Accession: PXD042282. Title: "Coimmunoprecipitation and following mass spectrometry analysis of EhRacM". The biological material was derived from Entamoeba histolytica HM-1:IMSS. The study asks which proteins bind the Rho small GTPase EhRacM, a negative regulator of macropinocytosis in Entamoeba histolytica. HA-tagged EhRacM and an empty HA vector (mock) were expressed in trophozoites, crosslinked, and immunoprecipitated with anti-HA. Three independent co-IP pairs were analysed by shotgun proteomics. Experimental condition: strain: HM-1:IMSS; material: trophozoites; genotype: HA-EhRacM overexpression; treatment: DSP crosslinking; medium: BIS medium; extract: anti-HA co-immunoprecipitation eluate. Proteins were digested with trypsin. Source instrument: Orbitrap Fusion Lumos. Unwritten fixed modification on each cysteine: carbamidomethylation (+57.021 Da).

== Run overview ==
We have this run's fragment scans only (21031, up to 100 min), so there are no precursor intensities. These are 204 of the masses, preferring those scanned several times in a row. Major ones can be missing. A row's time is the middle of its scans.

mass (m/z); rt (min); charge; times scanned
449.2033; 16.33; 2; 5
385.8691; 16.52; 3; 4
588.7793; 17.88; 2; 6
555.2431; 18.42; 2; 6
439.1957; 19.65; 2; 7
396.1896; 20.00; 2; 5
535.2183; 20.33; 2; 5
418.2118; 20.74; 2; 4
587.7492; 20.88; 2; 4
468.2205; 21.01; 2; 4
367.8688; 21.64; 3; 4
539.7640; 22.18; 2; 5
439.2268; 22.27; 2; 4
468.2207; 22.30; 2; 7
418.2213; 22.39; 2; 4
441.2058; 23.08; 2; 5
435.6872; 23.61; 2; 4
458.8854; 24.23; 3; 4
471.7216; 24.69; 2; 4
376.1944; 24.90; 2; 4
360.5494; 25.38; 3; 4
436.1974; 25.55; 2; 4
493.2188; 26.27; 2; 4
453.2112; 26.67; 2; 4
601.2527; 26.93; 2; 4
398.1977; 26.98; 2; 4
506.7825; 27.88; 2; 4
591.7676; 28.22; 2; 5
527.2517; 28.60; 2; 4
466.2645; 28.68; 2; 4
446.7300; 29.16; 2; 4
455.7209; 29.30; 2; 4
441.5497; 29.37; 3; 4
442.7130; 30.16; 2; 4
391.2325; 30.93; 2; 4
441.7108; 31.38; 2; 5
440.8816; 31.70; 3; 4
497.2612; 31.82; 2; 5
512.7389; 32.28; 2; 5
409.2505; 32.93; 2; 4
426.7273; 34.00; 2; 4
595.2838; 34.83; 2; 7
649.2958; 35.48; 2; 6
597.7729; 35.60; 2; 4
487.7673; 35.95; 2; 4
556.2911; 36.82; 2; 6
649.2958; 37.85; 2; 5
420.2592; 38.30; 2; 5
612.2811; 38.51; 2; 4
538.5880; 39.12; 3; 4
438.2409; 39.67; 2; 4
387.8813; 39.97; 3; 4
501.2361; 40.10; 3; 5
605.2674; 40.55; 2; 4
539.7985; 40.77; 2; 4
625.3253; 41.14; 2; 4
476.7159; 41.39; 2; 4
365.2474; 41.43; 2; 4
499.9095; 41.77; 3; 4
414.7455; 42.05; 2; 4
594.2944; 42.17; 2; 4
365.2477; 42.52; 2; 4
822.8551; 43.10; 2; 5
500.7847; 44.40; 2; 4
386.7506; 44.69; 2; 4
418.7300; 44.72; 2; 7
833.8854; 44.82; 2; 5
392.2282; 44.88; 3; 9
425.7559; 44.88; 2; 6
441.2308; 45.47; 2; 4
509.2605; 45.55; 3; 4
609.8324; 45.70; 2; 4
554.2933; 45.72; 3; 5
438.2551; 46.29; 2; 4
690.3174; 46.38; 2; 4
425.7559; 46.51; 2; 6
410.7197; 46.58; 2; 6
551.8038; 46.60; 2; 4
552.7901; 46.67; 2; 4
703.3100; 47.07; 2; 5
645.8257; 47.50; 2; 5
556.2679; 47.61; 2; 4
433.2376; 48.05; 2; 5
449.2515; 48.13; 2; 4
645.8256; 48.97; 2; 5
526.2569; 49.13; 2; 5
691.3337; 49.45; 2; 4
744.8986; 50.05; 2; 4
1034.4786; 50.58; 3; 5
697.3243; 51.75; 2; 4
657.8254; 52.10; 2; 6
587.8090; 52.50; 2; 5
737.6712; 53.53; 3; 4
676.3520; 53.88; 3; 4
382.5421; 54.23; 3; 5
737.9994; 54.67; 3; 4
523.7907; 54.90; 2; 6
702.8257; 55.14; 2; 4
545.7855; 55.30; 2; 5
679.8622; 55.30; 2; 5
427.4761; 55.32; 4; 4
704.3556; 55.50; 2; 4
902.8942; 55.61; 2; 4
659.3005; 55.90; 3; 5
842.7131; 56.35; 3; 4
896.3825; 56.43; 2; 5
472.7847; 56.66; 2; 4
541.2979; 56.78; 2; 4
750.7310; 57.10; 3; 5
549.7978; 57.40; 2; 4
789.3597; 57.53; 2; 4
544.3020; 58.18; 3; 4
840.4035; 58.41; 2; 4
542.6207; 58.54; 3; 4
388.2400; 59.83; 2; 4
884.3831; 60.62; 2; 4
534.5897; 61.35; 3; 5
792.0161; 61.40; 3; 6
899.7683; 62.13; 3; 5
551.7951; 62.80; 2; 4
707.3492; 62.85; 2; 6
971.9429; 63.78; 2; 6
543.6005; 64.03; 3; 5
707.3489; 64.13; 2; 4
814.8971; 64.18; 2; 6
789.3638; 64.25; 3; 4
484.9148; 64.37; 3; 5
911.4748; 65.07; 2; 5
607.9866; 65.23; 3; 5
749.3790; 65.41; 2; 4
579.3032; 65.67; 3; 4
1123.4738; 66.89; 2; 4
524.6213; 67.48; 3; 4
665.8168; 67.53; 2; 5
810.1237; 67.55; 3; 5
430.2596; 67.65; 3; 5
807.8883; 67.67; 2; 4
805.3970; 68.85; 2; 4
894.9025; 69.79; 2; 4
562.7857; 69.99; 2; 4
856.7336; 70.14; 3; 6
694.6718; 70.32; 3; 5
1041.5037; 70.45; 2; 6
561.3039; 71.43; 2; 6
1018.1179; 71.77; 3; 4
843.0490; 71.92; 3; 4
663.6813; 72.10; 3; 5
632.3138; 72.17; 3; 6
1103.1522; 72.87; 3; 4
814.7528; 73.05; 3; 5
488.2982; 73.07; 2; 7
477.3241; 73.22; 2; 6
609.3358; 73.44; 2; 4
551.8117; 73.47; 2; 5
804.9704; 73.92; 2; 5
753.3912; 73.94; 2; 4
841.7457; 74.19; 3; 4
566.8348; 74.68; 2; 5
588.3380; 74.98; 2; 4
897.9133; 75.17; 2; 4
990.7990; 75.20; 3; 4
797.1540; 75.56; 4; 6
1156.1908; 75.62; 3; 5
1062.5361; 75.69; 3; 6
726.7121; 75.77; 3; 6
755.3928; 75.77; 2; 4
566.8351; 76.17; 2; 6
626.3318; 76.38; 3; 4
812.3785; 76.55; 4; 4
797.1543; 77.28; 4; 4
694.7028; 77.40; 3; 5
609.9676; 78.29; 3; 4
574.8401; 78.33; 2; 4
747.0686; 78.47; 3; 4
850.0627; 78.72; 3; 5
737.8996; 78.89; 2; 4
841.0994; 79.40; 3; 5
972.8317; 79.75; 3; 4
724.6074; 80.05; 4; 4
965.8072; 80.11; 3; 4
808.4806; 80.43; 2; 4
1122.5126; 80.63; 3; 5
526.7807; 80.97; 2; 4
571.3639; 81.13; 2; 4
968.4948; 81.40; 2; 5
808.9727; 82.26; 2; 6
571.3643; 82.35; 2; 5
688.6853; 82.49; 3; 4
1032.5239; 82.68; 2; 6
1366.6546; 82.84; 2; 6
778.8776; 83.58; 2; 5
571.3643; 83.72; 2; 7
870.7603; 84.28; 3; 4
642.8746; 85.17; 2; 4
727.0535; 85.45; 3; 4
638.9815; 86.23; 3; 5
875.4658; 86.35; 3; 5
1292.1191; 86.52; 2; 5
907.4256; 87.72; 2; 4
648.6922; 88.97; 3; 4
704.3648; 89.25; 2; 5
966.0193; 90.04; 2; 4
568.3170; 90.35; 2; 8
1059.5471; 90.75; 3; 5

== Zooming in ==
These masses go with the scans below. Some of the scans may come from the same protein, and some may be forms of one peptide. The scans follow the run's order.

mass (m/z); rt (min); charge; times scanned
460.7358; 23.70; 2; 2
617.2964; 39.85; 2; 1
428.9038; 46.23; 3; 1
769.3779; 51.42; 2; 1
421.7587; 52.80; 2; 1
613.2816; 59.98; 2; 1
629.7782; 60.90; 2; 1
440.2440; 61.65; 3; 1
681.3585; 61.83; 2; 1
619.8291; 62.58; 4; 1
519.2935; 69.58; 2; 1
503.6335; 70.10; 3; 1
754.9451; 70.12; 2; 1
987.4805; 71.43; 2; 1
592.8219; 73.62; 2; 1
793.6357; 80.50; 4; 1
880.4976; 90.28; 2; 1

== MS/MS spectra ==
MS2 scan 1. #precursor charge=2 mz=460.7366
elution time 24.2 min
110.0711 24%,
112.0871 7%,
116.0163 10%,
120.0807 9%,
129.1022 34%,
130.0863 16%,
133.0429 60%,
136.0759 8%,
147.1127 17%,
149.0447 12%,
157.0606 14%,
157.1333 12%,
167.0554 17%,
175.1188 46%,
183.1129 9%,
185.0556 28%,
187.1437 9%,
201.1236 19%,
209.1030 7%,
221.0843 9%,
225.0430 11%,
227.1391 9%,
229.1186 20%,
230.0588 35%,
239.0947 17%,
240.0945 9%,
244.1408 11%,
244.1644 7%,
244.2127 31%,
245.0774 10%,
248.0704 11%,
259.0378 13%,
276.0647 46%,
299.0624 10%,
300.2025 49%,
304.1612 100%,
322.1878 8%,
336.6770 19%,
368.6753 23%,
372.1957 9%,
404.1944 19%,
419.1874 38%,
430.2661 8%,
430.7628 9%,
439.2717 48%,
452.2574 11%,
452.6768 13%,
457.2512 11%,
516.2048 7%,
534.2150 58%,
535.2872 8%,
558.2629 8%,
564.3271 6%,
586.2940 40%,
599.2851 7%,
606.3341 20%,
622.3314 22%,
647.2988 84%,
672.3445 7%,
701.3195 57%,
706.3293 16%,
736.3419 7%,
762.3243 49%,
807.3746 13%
Assignments: 147.1127 is y1 +K, 599.2851 is y5, 736.3419 is y6 +H, 368.6753 is y6²⁺, 807.3746 is y7 +A, 404.1944 is y7²⁺, 322.1878 is b3 +LAH, 129.1022 is y1-H2O, 130.0863 is y1-NH3, 535.2872 is y5-CH4SO, 672.3445 is y6-CH4SO, 336.6770 is y6-CH4SO²⁺, 372.1957 is y7-CH4SO²⁺, 157.1333 is a2, 110.0711 is imm(H), 120.0807 is imm(F)
Top candidate: LAHM[Oxidation]FGTK, probable
Further peaks fit a co-eluting peptide: CDLDDER, charge 2, m/z 461.68; its peaks: 175.1188 is y1, 276.0647 is b2, 304.1612 is y2, 419.1874 is y3, 534.2150 is y4, 647.2988 is y5, 762.3243 is y6

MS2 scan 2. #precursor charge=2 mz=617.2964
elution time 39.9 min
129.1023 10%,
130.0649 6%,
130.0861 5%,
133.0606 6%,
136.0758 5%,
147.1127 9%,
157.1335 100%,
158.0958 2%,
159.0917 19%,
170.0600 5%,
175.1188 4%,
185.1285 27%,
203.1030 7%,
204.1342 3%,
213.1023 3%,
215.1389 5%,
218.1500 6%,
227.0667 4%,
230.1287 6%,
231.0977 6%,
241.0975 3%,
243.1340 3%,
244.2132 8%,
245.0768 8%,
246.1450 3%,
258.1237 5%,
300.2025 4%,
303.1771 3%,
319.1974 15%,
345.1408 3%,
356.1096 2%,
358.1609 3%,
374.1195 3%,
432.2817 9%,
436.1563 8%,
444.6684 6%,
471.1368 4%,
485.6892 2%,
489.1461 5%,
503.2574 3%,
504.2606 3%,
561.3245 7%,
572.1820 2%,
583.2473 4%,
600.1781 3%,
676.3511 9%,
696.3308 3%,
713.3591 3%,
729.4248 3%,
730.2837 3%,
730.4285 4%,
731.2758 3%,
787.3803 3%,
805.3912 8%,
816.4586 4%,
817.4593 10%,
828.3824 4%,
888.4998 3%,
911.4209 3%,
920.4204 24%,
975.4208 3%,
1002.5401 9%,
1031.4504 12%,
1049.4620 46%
Assignments: 147.1127 is y1 +K, 218.1500 is y2 +A, 319.1974 is y3 +T, 432.2817 is y4 +L, 561.3245 is y5 +E, 676.3511 is y6 +D, 805.3912 is y7 +E, 920.4204 is y8 +D, 1049.4620 is y9 +E, 185.1285 is b2 +AI, 129.1023 is y1-H2O, 130.0861 is y1-NH3, 787.3803 is y7-H2O, 1031.4504 is y9-H2O, 157.1335 is a2, 215.1389 is internal-LT, 227.0667 is internal-ED-H2O, 243.1340 is internal-IE, 245.0768 is internal-ED, 356.1096 is internal-EDE-H2O, 358.1609 is internal-IED, 374.1195 is internal-EDE, 489.1461 is internal-EDED
Top candidate: AIEDEDELTAK, secure
Further peaks fit a co-eluting peptide: TENASLLAEQR, charge 2, m/z 616.32; its peaks: 175.1188 is y1, 231.0977 is b2, 303.1771 is y2, 345.1408 is b3, 503.2574 is y4, 729.4248 is y6, 816.4586 is y7

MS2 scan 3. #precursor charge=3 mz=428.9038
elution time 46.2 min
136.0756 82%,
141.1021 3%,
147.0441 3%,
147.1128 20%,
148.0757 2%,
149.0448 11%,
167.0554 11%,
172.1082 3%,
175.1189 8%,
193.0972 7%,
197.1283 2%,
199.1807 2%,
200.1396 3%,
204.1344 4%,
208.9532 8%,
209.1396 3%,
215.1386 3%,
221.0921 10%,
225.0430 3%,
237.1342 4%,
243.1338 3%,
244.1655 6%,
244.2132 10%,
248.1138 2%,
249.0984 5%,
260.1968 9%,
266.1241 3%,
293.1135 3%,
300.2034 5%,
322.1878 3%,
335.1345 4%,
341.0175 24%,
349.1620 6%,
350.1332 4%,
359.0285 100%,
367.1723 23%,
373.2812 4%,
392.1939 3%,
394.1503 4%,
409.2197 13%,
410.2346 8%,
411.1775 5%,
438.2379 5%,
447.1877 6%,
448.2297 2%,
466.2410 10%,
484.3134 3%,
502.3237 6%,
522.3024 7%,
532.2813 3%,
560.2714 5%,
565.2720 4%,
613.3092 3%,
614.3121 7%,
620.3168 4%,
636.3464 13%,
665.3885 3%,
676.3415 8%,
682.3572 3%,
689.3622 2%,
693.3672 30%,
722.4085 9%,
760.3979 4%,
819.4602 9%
Assignments: 147.1128 is y1 +K, 260.1968 is y2 +I, 373.2812 is y3 +I, 502.3237 is y4 +E, 665.3885 is y5 +Y, 722.4085 is y6 +G, 819.4602 is y7 +P, 410.2346 is y7²⁺, 367.1723 is b3 +TQH, 466.2410 is b4 +V, 620.3168 is b6 +PG, 392.1939 is b7²⁺ +Y, 484.3134 is y4-H2O, 349.1620 is b3-H2O, 448.2297 is b4-H2O, 350.1332 is internal-GYE, 447.1877 is internal-PGYE, 560.2714 is internal-PGYEI, 136.0756 is imm(Y)
Top candidate: TQHVPGYEIIK, secure
Further peaks fit a co-eluting peptide: YGNISFR, charge 2, m/z 428.72; its peaks: 175.1189 is y1, 221.0921 is b2, 322.1878 is y2, 335.1345 is b3, 409.2197 is y3, 522.3024 is y4, 636.3464 is y5, 693.3672 is y6

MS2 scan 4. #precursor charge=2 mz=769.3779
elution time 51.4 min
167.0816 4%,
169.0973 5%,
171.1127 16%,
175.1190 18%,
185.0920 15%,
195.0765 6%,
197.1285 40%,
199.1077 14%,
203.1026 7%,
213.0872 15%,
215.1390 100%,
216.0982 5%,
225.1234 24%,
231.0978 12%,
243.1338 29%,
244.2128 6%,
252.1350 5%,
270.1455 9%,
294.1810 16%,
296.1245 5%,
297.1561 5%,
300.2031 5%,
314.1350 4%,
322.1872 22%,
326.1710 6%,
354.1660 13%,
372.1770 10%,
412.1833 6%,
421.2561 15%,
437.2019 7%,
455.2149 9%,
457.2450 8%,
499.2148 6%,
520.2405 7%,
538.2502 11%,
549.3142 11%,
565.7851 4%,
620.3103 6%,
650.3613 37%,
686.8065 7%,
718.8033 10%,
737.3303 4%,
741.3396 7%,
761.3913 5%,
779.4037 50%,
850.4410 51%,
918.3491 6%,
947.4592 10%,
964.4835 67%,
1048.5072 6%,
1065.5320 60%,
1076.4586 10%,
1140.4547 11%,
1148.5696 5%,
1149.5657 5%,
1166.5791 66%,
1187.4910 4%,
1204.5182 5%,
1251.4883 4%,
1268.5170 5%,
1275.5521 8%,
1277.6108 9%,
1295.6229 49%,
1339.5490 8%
Assignments: 175.1190 is y1 +R, 322.1872 is y2 +F, 421.2561 is y3 +V, 549.3142 is y4 +Q, 650.3613 is y5 +T, 779.4037 is y6 +E, 850.4410 is y7 +A, 964.4835 is y8 +N, 1065.5320 is y9 +T, 1166.5791 is y10 +T, 1295.6229 is y11 +E, 243.1338 is b2 +EI, 372.1770 is b3 +E, 761.3913 is y6-H2O, 947.4592 is y8-NH3, 1048.5072 is y9-NH3, 1148.5696 is y10-H2O, 1277.6108 is y11-H2O, 225.1234 is b2-H2O, 354.1660 is b3-H2O, 455.2149 is b4-H2O, 741.3396 is b7-H2O, 215.1390 is a2, 185.0920 is internal-TT-H2O, 203.1026 is internal-TT, 213.0872 is internal-ET-H2O, 216.0982 is internal-TN, 231.0978 is internal-ET, 1149.5657 is y10-H2O+i
Top candidate: EIETTNAETQVFR, secure
Further peaks fit a co-eluting peptide: TPAQDEM[Oxidation]EYYFK, charge 2, m/z 769.33; its peaks: 199.1077 is b2, 270.1455 is b3, 294.1810 is y2, 457.2450 is y3, 620.3103 is y4, 918.3491 is b8, 1140.4547 is y8, 1268.5170 is y9, 1339.5490 is y10

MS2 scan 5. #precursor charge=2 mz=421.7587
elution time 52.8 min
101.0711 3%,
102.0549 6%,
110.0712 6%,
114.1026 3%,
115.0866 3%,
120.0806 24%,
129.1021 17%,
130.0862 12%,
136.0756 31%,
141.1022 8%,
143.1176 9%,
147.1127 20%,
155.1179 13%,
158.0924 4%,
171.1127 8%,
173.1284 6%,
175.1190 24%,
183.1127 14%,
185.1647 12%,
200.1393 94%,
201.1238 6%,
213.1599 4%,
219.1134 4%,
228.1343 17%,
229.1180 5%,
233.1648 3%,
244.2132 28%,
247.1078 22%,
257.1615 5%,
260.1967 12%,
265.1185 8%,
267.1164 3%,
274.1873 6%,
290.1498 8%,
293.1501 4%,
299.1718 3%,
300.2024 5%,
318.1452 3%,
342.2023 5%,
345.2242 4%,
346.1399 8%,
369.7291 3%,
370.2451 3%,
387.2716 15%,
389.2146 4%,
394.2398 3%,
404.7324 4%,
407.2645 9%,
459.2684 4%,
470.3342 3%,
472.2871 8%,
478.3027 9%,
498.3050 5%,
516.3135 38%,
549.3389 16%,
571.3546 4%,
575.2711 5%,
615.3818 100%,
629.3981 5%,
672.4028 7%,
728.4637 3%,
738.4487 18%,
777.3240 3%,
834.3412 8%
Assignments: 175.1190 is y1 +R, 274.1873 is y2 +V, 387.2716 is y3 +L, 516.3135 is y4 +E, 615.3818 is y5 +V, 728.4637 is y6 +I, 228.1343 is b2 +NI, 158.0924 is y1-NH3, 257.1615 is y2-NH3, 370.2451 is y3-NH3, 498.3050 is y4-H2O, 200.1393 is a2, 185.1647 is internal-IV-CO, 201.1238 is internal-VE-CO, 213.1599 is internal-IV, 229.1180 is internal-VE, 342.2023 is internal-IVE, 102.0549 is imm(E)
Top candidate: NIVELVR, secure

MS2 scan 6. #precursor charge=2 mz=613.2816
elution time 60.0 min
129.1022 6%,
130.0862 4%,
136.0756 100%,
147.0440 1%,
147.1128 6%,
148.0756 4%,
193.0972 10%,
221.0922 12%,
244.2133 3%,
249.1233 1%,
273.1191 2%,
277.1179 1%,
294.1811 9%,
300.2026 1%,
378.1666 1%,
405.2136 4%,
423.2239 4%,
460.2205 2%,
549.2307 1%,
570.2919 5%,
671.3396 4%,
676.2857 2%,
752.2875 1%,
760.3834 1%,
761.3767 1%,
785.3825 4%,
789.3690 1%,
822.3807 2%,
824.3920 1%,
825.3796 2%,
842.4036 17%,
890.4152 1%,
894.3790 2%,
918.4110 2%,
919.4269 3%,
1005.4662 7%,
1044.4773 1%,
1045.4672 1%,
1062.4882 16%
Assignments: 147.1128 is y1 +K, 294.1811 is y2 +F, 423.2239 is y3 +E, 570.2919 is y4 +F, 671.3396 is y5 +T, 785.3825 is y6 +N, 842.4036 is y7 +G, 1005.4662 is y8 +Y, 1062.4882 is y9 +G, 221.0922 is b2 +YG, 129.1022 is y1-H2O, 130.0862 is y1-NH3, 405.2136 is y3-H2O, 824.3920 is y7-H2O, 825.3796 is y7-NH3, 1044.4773 is y9-H2O, 1045.4672 is y9-NH3, 193.0972 is a2, 249.1233 is internal-TF, 273.1191 is internal-GNT, 277.1179 is internal-FE, 378.1666 is internal-TFE, 136.0756 is imm(Y)
Top candidate: YGYGNTFEFK, secure

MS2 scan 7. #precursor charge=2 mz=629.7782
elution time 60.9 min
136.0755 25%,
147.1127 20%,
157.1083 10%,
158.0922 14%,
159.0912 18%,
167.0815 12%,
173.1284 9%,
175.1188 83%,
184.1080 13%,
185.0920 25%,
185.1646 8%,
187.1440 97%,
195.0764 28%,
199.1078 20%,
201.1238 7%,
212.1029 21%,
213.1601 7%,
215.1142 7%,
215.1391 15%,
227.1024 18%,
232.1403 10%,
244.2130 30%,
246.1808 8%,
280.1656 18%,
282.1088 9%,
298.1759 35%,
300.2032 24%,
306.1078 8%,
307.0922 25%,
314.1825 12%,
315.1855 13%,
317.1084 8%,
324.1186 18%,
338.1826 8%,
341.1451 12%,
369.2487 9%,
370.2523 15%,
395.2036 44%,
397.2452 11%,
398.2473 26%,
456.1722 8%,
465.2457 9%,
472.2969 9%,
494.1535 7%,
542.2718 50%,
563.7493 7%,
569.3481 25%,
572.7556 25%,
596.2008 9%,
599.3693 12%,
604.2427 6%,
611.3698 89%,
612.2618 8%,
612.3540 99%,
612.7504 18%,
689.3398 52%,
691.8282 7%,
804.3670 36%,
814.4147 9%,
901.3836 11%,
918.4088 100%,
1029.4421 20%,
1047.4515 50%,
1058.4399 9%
Assignments: 175.1188 is y1 +R, 338.1826 is y2 +Y, 395.2036 is y3 +G, 542.2718 is y4 +F, 689.3398 is y5 +F, 804.3670 is y6 +D, 918.4088 is y7 +N, 1047.4515 is y8 +E, 572.7556 is y9²⁺ +P, 212.1029 is b2 +NP, 341.1451 is b3 +E, 157.1083 is y1-H2O, 158.0922 is y1-NH3, 901.3836 is y7-NH3, 1029.4421 is y8-H2O, 563.7493 is y9-H2O²⁺, 195.0764 is b2-NH3, 324.1186 is b3-NH3, 184.1080 is a2, 199.1078 is internal-PE-CO, 227.1024 is internal-PE, 456.1722 is internal-PEND, 136.0755 is imm(Y)
Top candidate: NPENDFFGYR, secure

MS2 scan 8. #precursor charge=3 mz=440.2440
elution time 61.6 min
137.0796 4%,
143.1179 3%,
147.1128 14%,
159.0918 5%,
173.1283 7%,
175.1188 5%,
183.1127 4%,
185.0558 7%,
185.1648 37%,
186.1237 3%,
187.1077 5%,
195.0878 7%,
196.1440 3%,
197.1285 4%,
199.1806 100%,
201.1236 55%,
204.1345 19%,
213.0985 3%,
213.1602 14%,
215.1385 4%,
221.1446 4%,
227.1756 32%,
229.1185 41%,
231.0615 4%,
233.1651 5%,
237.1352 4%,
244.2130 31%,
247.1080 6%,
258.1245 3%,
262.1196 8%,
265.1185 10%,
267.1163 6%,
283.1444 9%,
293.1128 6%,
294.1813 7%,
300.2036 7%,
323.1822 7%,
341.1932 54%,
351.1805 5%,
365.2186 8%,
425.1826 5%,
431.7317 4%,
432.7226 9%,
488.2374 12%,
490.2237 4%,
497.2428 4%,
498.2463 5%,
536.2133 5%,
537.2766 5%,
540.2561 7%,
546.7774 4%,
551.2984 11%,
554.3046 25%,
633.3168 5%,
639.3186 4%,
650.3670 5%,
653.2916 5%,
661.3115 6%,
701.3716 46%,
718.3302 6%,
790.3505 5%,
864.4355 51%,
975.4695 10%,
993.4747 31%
Assignments: 147.1128 is y1 +K, 204.1345 is y2 +G, 341.1932 is y3 +H, 554.3046 is y5 +NV, 701.3716 is y6 +F, 864.4355 is y7 +Y, 432.7226 is y7²⁺, 993.4747 is y8 +E, 497.2428 is y8²⁺, 546.7774 is y9²⁺ +V, 227.1756 is b2 +LL, 186.1237 is y2-H2O, 187.1077 is y2-NH3, 323.1822 is y3-H2O, 537.2766 is y5-NH3, 975.4695 is y8-H2O, 488.2374 is y8-H2O²⁺, 199.1806 is a2, 185.1648 is internal-LV-CO, 195.0878 is internal-HG, 201.1236 is internal-VE-CO, 213.1602 is internal-LV, 229.1185 is internal-VE, 237.1352 is internal-VH, 262.1196 is internal-FN, 265.1185 is internal-EY-CO, 293.1128 is internal-EY, 351.1805 is internal-NVH, 425.1826 is internal-YFN, 498.2463 is internal-FNVH
Top candidate: LLVEYFNVHGK, secure

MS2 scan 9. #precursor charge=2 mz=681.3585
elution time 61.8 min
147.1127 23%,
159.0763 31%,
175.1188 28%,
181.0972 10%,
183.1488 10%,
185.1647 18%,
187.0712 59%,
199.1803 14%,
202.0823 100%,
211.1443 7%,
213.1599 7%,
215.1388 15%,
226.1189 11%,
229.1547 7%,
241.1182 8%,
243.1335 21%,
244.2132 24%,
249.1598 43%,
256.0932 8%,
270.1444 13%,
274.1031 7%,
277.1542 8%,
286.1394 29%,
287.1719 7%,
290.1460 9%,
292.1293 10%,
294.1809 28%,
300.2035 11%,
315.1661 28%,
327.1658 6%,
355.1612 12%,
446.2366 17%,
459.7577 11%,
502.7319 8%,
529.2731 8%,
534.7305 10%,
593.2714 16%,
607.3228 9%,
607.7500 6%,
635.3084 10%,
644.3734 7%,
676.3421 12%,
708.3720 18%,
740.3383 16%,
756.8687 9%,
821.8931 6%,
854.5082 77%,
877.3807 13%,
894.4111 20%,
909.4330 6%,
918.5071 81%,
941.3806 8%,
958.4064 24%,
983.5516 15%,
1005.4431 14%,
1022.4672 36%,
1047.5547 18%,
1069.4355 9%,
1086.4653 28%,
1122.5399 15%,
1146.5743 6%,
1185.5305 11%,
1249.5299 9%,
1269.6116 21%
Assignments: 175.1188 is y1 +R, 607.3228 is y5, 708.3720 is y6 +T, 918.5071 is y8 +PL, 459.7577 is y8²⁺, 1047.5547 is y9 +E, 202.0823 is b2 +SN, 315.1661 is b3 +I, 644.3734 is y6-CH4SO, 854.5082 is y8-CH4SO, 983.5516 is y9-CH4SO, 287.1719 is a3
Top candidate: SNIEPLTALM[Oxidation]TR, secure
Further peaks fit a co-eluting peptide: DAVIEGSVFVNNKEEDFK, charge 3, m/z 680.67; its peaks: 147.1127 is y1, 187.0712 is b2, 286.1394 is b3, 294.1809 is y2, 909.4330 is y7, 1122.5399 is y9, 1269.6116 is y10

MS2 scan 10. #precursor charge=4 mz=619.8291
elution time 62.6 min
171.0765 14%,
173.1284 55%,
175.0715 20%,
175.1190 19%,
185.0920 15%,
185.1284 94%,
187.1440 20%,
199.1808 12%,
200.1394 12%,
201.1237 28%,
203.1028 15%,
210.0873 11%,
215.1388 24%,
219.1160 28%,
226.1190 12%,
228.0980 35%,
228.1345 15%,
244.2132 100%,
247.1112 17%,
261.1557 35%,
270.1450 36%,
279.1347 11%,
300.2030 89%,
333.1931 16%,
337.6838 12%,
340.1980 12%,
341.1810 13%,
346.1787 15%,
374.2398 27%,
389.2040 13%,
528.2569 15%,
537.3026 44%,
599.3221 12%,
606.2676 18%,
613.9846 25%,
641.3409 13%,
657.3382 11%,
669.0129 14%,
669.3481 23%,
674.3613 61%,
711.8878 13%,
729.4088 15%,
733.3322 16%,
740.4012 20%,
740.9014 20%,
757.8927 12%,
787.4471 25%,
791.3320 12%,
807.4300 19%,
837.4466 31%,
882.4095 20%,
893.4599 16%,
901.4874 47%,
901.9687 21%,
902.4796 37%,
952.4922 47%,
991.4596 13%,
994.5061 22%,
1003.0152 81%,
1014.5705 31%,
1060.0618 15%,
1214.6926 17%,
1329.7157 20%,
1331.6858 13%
Assignments: 261.1557 is y2 +NK, 374.2398 is y3 +L, 537.3026 is y4 +Y, 337.6838 is y5²⁺ +H, 787.4471 is y6 +I, 901.4874 is y7 +N, 1014.5705 is y8 +L, 1214.6926 is y10 +SL, 1329.7157 is y11 +D, 729.4088 is y12²⁺ +K, 837.4466 is y14²⁺ +SE, 952.4922 is y16²⁺ +TE, 1003.0152 is y17²⁺ +T, 669.0129 is y17³⁺, 185.1284 is b2 +IA, 901.9687 is b17²⁺, 657.3382 is y5-NH3, 994.5061 is y17-NH3²⁺, 341.1810 is b4-H2O, 893.4599 is b17-NH3²⁺, 173.1284 is internal-SI-CO, 175.0715 is internal-SS, 185.0920 is internal-TT-H2O, 187.1440 is internal-IT-CO, 200.1394 is internal-LN-CO, 201.1237 is internal-SI, 203.1028 is internal-TT, 215.1388 is internal-IT, 228.1345 is internal-LN, 389.2040 is internal-SSIT, 528.2569 is internal-NIHY, 669.3481 is y17³⁺+i
Top candidate: IASSITTESEKDSLLNIHYLNK, secure

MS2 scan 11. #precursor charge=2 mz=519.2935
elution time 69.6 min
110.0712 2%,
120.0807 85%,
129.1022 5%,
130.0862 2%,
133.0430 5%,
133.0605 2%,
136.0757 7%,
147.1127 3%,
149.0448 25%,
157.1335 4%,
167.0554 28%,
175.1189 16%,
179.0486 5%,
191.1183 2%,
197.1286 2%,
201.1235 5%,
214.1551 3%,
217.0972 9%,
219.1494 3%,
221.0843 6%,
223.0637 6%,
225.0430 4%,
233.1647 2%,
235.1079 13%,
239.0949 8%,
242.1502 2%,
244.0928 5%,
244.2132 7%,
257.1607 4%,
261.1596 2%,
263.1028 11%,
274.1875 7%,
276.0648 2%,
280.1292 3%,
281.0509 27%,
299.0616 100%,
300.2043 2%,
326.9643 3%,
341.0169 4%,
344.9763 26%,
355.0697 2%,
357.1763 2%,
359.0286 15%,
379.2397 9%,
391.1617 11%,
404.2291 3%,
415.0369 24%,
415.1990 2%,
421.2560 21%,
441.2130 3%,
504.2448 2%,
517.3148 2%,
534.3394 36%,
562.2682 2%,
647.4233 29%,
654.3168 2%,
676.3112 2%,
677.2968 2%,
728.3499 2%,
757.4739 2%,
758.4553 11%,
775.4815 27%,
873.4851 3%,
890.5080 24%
Assignments: 175.1189 is y1 +R, 274.1875 is y2 +V, 421.2560 is y3 +F, 534.3394 is y4 +L, 647.4233 is y5 +L, 775.4815 is y6 +Q, 890.5080 is y7 +D, 263.1028 is b2 +FD, 391.1617 is b3 +Q, 504.2448 is b4 +L, 257.1607 is y2-NH3, 404.2291 is y3-NH3, 517.3148 is y4-NH3, 758.4553 is y6-NH3, 873.4851 is y7-NH3, 235.1079 is a2, 214.1551 is internal-QL-CO, 233.1647 is internal-LF-CO, 242.1502 is internal-QL, 244.0928 is internal-DQ, 261.1596 is internal-LF, 357.1763 is internal-DQL, 120.0807 is imm(F)
Top candidate: FDQLLFVR, secure

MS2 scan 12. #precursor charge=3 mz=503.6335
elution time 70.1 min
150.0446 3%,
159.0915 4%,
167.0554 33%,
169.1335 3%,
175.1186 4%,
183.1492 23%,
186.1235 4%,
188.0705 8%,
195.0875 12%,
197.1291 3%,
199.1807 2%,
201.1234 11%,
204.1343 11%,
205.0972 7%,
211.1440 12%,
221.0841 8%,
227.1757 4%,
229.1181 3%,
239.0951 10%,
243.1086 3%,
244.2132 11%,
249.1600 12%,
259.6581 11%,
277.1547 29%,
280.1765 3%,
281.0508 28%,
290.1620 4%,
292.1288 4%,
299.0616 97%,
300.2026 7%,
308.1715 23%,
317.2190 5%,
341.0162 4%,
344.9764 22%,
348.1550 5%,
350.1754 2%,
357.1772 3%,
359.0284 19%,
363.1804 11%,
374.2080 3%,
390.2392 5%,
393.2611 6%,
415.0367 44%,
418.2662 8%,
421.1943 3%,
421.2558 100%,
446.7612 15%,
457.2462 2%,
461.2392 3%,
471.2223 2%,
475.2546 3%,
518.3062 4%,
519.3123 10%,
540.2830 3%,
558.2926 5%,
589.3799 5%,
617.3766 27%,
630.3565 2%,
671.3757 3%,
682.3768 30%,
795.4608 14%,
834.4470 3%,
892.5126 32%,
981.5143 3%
Assignments: 204.1343 is y2 +GK, 317.2190 is y3 +L, 418.2662 is y4 +T, 519.3123 is y5 +T, 682.3768 is y6 +Y, 795.4608 is y7 +L, 892.5126 is y8 +P, 446.7612 is y8²⁺, 195.0875 is b2 +HG, 308.1715 is b3 +I, 421.2558 is b4 +I, 518.3062 is b5 +P, 259.6581 is b5²⁺, 617.3766 is b6 +V, 186.1235 is y2-H2O, 201.1234 is y4-NH3²⁺, 290.1620 is b3-H2O, 280.1765 is a3, 393.2611 is a4, 589.3799 is a6, 374.2080 is internal-PLY, 475.2546 is internal-PLYT, 671.3757 is internal-PVPLYT
Top candidate: HGIIPVPLYTTLGK, secure

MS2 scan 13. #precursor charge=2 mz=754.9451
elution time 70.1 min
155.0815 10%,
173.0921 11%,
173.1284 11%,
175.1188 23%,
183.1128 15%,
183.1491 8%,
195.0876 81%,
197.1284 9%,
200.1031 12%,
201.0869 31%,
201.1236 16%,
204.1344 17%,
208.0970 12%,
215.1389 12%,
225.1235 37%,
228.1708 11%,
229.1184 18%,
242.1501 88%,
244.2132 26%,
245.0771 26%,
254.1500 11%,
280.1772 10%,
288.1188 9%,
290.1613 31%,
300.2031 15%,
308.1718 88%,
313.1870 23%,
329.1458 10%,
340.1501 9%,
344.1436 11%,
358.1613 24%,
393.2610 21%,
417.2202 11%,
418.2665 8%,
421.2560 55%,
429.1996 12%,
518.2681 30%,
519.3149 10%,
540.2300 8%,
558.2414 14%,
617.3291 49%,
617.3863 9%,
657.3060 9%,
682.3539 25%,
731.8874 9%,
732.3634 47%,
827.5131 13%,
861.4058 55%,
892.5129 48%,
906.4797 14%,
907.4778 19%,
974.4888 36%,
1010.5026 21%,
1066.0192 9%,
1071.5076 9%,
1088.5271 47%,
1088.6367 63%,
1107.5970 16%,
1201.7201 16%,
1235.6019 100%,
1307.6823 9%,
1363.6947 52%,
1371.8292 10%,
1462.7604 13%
The same neutral mass as scan 12, at another charge and at about the same time. Shared peaks include that scan's b2, b3, b4, y2, y4, y5 and y8.
Assignments: 204.1344 is y2 +GK, 418.2665 is y4 +TL, 519.3149 is y5 +T, 892.5129 is y8 +PLY, 1088.6367 is y10 +PV, 1201.7201 is y11 +I, 1371.8292 is y13 +GI, 195.0876 is b2 +HG, 308.1718 is b3 +I, 421.2560 is b4 +I, 827.5131 is b8, 290.1613 is b3-H2O, 280.1772 is a3, 393.2610 is a4
Top candidate: HGIIPVPLYTTLGK, secure
Further peaks fit a co-eluting peptide: IQAELDEVKFNLEDVTNQR, charge 3, m/z 754.38; its peaks: 175.1188 is y1, 242.1501 is b2, 313.1870 is b3, 417.2202 is y3, 518.2681 is y4, 732.3634 is y6, 861.4058 is y7, 974.4888 is y8, 1088.5271 is y9, 1235.6019 is y10, 1363.6947 is y11, 1462.7604 is y12

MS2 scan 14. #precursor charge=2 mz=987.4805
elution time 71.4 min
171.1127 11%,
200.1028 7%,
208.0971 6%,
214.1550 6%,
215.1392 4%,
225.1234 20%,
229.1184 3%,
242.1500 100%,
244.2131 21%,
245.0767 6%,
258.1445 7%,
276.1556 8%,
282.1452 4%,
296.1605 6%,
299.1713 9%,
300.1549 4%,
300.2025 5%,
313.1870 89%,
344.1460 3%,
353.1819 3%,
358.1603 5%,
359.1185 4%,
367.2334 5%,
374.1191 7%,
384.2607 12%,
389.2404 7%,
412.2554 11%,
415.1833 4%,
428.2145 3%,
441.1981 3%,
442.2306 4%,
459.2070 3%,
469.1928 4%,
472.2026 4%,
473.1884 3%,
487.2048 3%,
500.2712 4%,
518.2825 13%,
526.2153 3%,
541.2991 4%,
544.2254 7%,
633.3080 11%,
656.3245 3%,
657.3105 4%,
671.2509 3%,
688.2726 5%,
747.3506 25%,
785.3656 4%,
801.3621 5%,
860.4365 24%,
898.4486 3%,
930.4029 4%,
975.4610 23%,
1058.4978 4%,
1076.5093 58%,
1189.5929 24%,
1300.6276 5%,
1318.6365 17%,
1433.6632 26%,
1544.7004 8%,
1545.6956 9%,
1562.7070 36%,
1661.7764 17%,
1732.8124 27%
Assignments: 276.1556 is y2 +EK, 389.2404 is y3 +I, 518.2825 is y4 +E, 633.3080 is y5 +D, 747.3506 is y6 +N, 860.4365 is y7 +L, 975.4610 is y8 +D, 1076.5093 is y9 +T, 1189.5929 is y10 +I, 1318.6365 is y11 +E, 1433.6632 is y12 +D, 1562.7070 is y13 +E, 1661.7764 is y14 +V, 1732.8124 is y15 +A, 242.1500 is b2 +LQ, 313.1870 is b3 +A, 412.2554 is b4 +V, 541.2991 is b5 +E, 656.3245 is b6 +D, 785.3656 is b7 +E, 898.4486 is b8 +I, 258.1445 is y2-H2O, 500.2712 is y4-H2O, 1058.4978 is y9-H2O, 1300.6276 is y11-H2O, 1544.7004 is y13-H2O, 225.1234 is b2-NH3, 296.1605 is b3-NH3, 214.1550 is a2, 384.2607 is a4, 171.1127 is internal-AV, 200.1028 is internal-QA, 215.1392 is internal-IT, 229.1184 is internal-VE, 245.0767 is internal-ED, 282.1452 is internal-AVE-H2O, 299.1713 is internal-QAV, 300.1549 is internal-AVE, 344.1460 is internal-VED, 358.1603 is internal-DEI, 359.1185 is internal-NDE, 374.1191 is internal-EDE, 415.1833 is internal-AVED, 428.2145 is internal-QAVE, 459.2070 is internal-DEIT, 472.2026 is internal-LNDE, 473.1884 is internal-VEDE, 487.2048 is internal-EDEI, 1545.6956 is y13-H2O+i
Top candidate: LQAVEDEITDLNDEIEK, secure

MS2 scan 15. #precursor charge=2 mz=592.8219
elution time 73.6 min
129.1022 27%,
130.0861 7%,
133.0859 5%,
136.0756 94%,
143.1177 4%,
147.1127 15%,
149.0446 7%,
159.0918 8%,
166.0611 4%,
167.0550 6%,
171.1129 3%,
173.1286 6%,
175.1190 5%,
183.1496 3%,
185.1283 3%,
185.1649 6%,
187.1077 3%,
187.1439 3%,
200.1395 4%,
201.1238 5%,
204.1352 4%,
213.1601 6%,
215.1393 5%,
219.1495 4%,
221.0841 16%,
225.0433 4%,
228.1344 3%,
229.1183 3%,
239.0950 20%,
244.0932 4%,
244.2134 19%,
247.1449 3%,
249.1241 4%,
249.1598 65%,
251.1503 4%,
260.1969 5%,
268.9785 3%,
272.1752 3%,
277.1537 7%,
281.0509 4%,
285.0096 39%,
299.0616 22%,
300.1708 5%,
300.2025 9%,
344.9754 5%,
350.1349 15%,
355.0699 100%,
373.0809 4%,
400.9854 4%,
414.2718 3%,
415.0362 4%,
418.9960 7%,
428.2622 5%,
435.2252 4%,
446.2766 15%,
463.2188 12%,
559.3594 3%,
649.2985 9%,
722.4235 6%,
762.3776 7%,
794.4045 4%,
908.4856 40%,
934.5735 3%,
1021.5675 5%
Assignments: 147.1127 is y1 +K, 260.1969 is y2 +L, 446.2766 is y3 +W, 559.3594 is y4 +I, 722.4235 is y5 +Y, 908.4856 is y7 +GE, 1021.5675 is y8 +I, 277.1537 is b2 +YI, 463.2188 is b4 +GE, 129.1022 is y1-H2O, 130.0861 is y1-NH3, 428.2622 is y3-H2O, 249.1598 is a2, 435.2252 is a4, 350.1349 is internal-GEY, 136.0756 is imm(Y), 159.0918 is imm(W)
Top candidate: YIGEYIWLK, secure

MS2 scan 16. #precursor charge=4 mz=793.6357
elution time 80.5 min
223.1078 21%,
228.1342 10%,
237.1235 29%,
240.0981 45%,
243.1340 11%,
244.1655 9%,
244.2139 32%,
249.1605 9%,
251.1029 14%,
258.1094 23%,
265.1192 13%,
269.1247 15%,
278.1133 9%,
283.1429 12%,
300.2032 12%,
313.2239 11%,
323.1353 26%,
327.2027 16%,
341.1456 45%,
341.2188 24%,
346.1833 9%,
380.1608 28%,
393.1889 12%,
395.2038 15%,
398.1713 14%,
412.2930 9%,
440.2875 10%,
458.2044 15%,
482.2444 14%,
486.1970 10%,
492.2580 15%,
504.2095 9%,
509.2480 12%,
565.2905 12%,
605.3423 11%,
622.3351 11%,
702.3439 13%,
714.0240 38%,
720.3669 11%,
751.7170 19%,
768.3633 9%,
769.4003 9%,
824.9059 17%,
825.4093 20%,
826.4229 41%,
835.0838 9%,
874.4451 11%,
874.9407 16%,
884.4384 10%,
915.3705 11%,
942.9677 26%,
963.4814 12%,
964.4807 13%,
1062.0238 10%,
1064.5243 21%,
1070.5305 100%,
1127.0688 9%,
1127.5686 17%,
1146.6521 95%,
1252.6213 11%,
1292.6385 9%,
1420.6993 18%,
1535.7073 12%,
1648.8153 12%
Assignments: 346.1833 is y4, 509.2480 is y5 +Y, 622.3351 is y6 +I, 769.4003 is y7 +F, 826.4229 is y8 +G, 963.4814 is y9 +H, 482.2444 is y9²⁺, 1064.5243 is y10 +T, 1292.6385 is y12 +EV, 1420.6993 is y13 +Q, 1535.7073 is y14 +D, 768.3633 is y14²⁺, 1648.8153 is y15 +L, 824.9059 is y15²⁺, 874.4451 is y16²⁺ +V, 942.9677 is y17²⁺ +H, 1070.5305 is y20²⁺ +PSA, 714.0240 is y20³⁺, 1127.0688 is y21²⁺ +L, 751.7170 is y21³⁺, 835.0838 is y23³⁺ +SY, 258.1094 is b2 +EQ, 702.3439 is y13-NH3²⁺, 1062.0238 is y20-NH3²⁺, 240.0981 is b2-H2O, 341.1456 is b3-H2O, 504.2095 is b4-H2O, 223.1078 is internal-SY-CO, 237.1235 is internal-TY-CO, 251.1029 is internal-SY, 265.1192 is internal-TY, 278.1133 is internal-YGG, 380.1608 is internal-YFS-H2O, 393.1889 is internal-PSAH, 395.2038 is internal-SAHV, 398.1713 is internal-YFS, 492.2580 is internal-PSAHV, 605.3423 is internal-PSAHVL, 825.4093 is y15²⁺+i, 874.9407 is y16²⁺+i, 964.4807 is y9+i, 1127.5686 is y21²⁺+i
Top candidate: EQTYFSYLPSAHVLDQEVTHGFIYGGGR, secure

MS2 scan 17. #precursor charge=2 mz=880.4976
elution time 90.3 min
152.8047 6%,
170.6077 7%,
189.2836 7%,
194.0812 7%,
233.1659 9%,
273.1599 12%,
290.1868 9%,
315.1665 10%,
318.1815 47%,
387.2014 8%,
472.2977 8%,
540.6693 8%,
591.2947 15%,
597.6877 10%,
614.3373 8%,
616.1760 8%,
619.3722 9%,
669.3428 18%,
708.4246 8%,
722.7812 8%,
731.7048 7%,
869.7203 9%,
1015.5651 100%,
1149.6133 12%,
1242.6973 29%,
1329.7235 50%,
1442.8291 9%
Assignments: 591.2947 is y5, 1015.5651 is y9, 1242.6973 is y12 +GGI, 1329.7235 is y13 +S, 1442.8291 is y14 +I, 318.1815 is b3 +IGF, 614.3373 is b7-H2O, 290.1868 is a3, 315.1665 is internal-ISGG, 669.3428 is internal-PTLIED
Top candidate: IGFISGGIPTLIEDLSK, probable

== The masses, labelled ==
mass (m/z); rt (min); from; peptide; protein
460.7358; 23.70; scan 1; LAHM[Oxidation]FGTK; Ras GTPase-activating protein, putative (C4M5K5)
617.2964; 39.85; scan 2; AIEDEDELTAK; Ras GTPase-activating protein, putative (C4M5K5)
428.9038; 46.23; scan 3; TQHVPGYEIIK; Long-chain-fatty-acid--CoA ligase, putative (C4M7S1)
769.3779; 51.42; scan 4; EIETTNAETQVFR; Ras GTPase-activating protein, putative (C4M5K5)
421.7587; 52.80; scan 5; NIVELVR; Ras GTPase-activating protein, putative (C4M5K5)
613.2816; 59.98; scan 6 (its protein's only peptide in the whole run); YGYGNTFEFK; Uncharacterized protein (C4M1B3) (rests on one peptide)
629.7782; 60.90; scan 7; NPENDFFGYR; Long-chain-fatty-acid--CoA ligase, putative (C4M7S1)
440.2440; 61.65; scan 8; LLVEYFNVHGK; Ras GTPase-activating protein, putative (C4M5K5)
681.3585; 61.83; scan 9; SNIEPLTALM[Oxidation]TR; Ras GTPase-activating protein, putative (C4M5K5)
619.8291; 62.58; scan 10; IASSITTESEKDSLLNIHYLNK; Long-chain-fatty-acid--CoA ligase, putative (C4M7S1)
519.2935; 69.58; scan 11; FDQLLFVR; Ras GTPase-activating protein, putative (C4M5K5)
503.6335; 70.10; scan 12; HGIIPVPLYTTLGK; Long-chain-fatty-acid--CoA ligase, putative (C4M7S1)
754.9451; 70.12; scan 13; HGIIPVPLYTTLGK; Long-chain-fatty-acid--CoA ligase, putative (C4M7S1)
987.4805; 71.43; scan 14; LQAVEDEITDLNDEIEK; Ras GTPase-activating protein, putative (C4M5K5)
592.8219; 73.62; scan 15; YIGEYIWLK; Long-chain-fatty-acid--CoA ligase, putative (C4M7S1)
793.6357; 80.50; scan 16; EQTYFSYLPSAHVLDQEVTHGFIYGGGR; Long-chain-fatty-acid--CoA ligase, putative (C4M7S1)
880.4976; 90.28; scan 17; IGFISGGIPTLIEDLSK; Long-chain-fatty-acid--CoA ligase, putative (C4M7S1)

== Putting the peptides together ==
- Scans 1, 2, 4, 5, 8, 9, 11 and 14: 8 peptides of Ras GTPase-activating protein, putative (EHI_001910, C4M5K5). These scans cover residues 19-26, 53-63, 75-87, 149-156, 291-309, 346-362 and 373-383 of its 426 residues.
- Scans 3, 7, 10, 12, 13, 15, 16 and 17: 7 peptides of Long-chain-fatty-acid--CoA ligase, putative (EHI_079300, C4M7S1). These scans cover residues 54-63, 70-78, 125-138, 260-304, 563-584 and 601-611 of its 658 residues.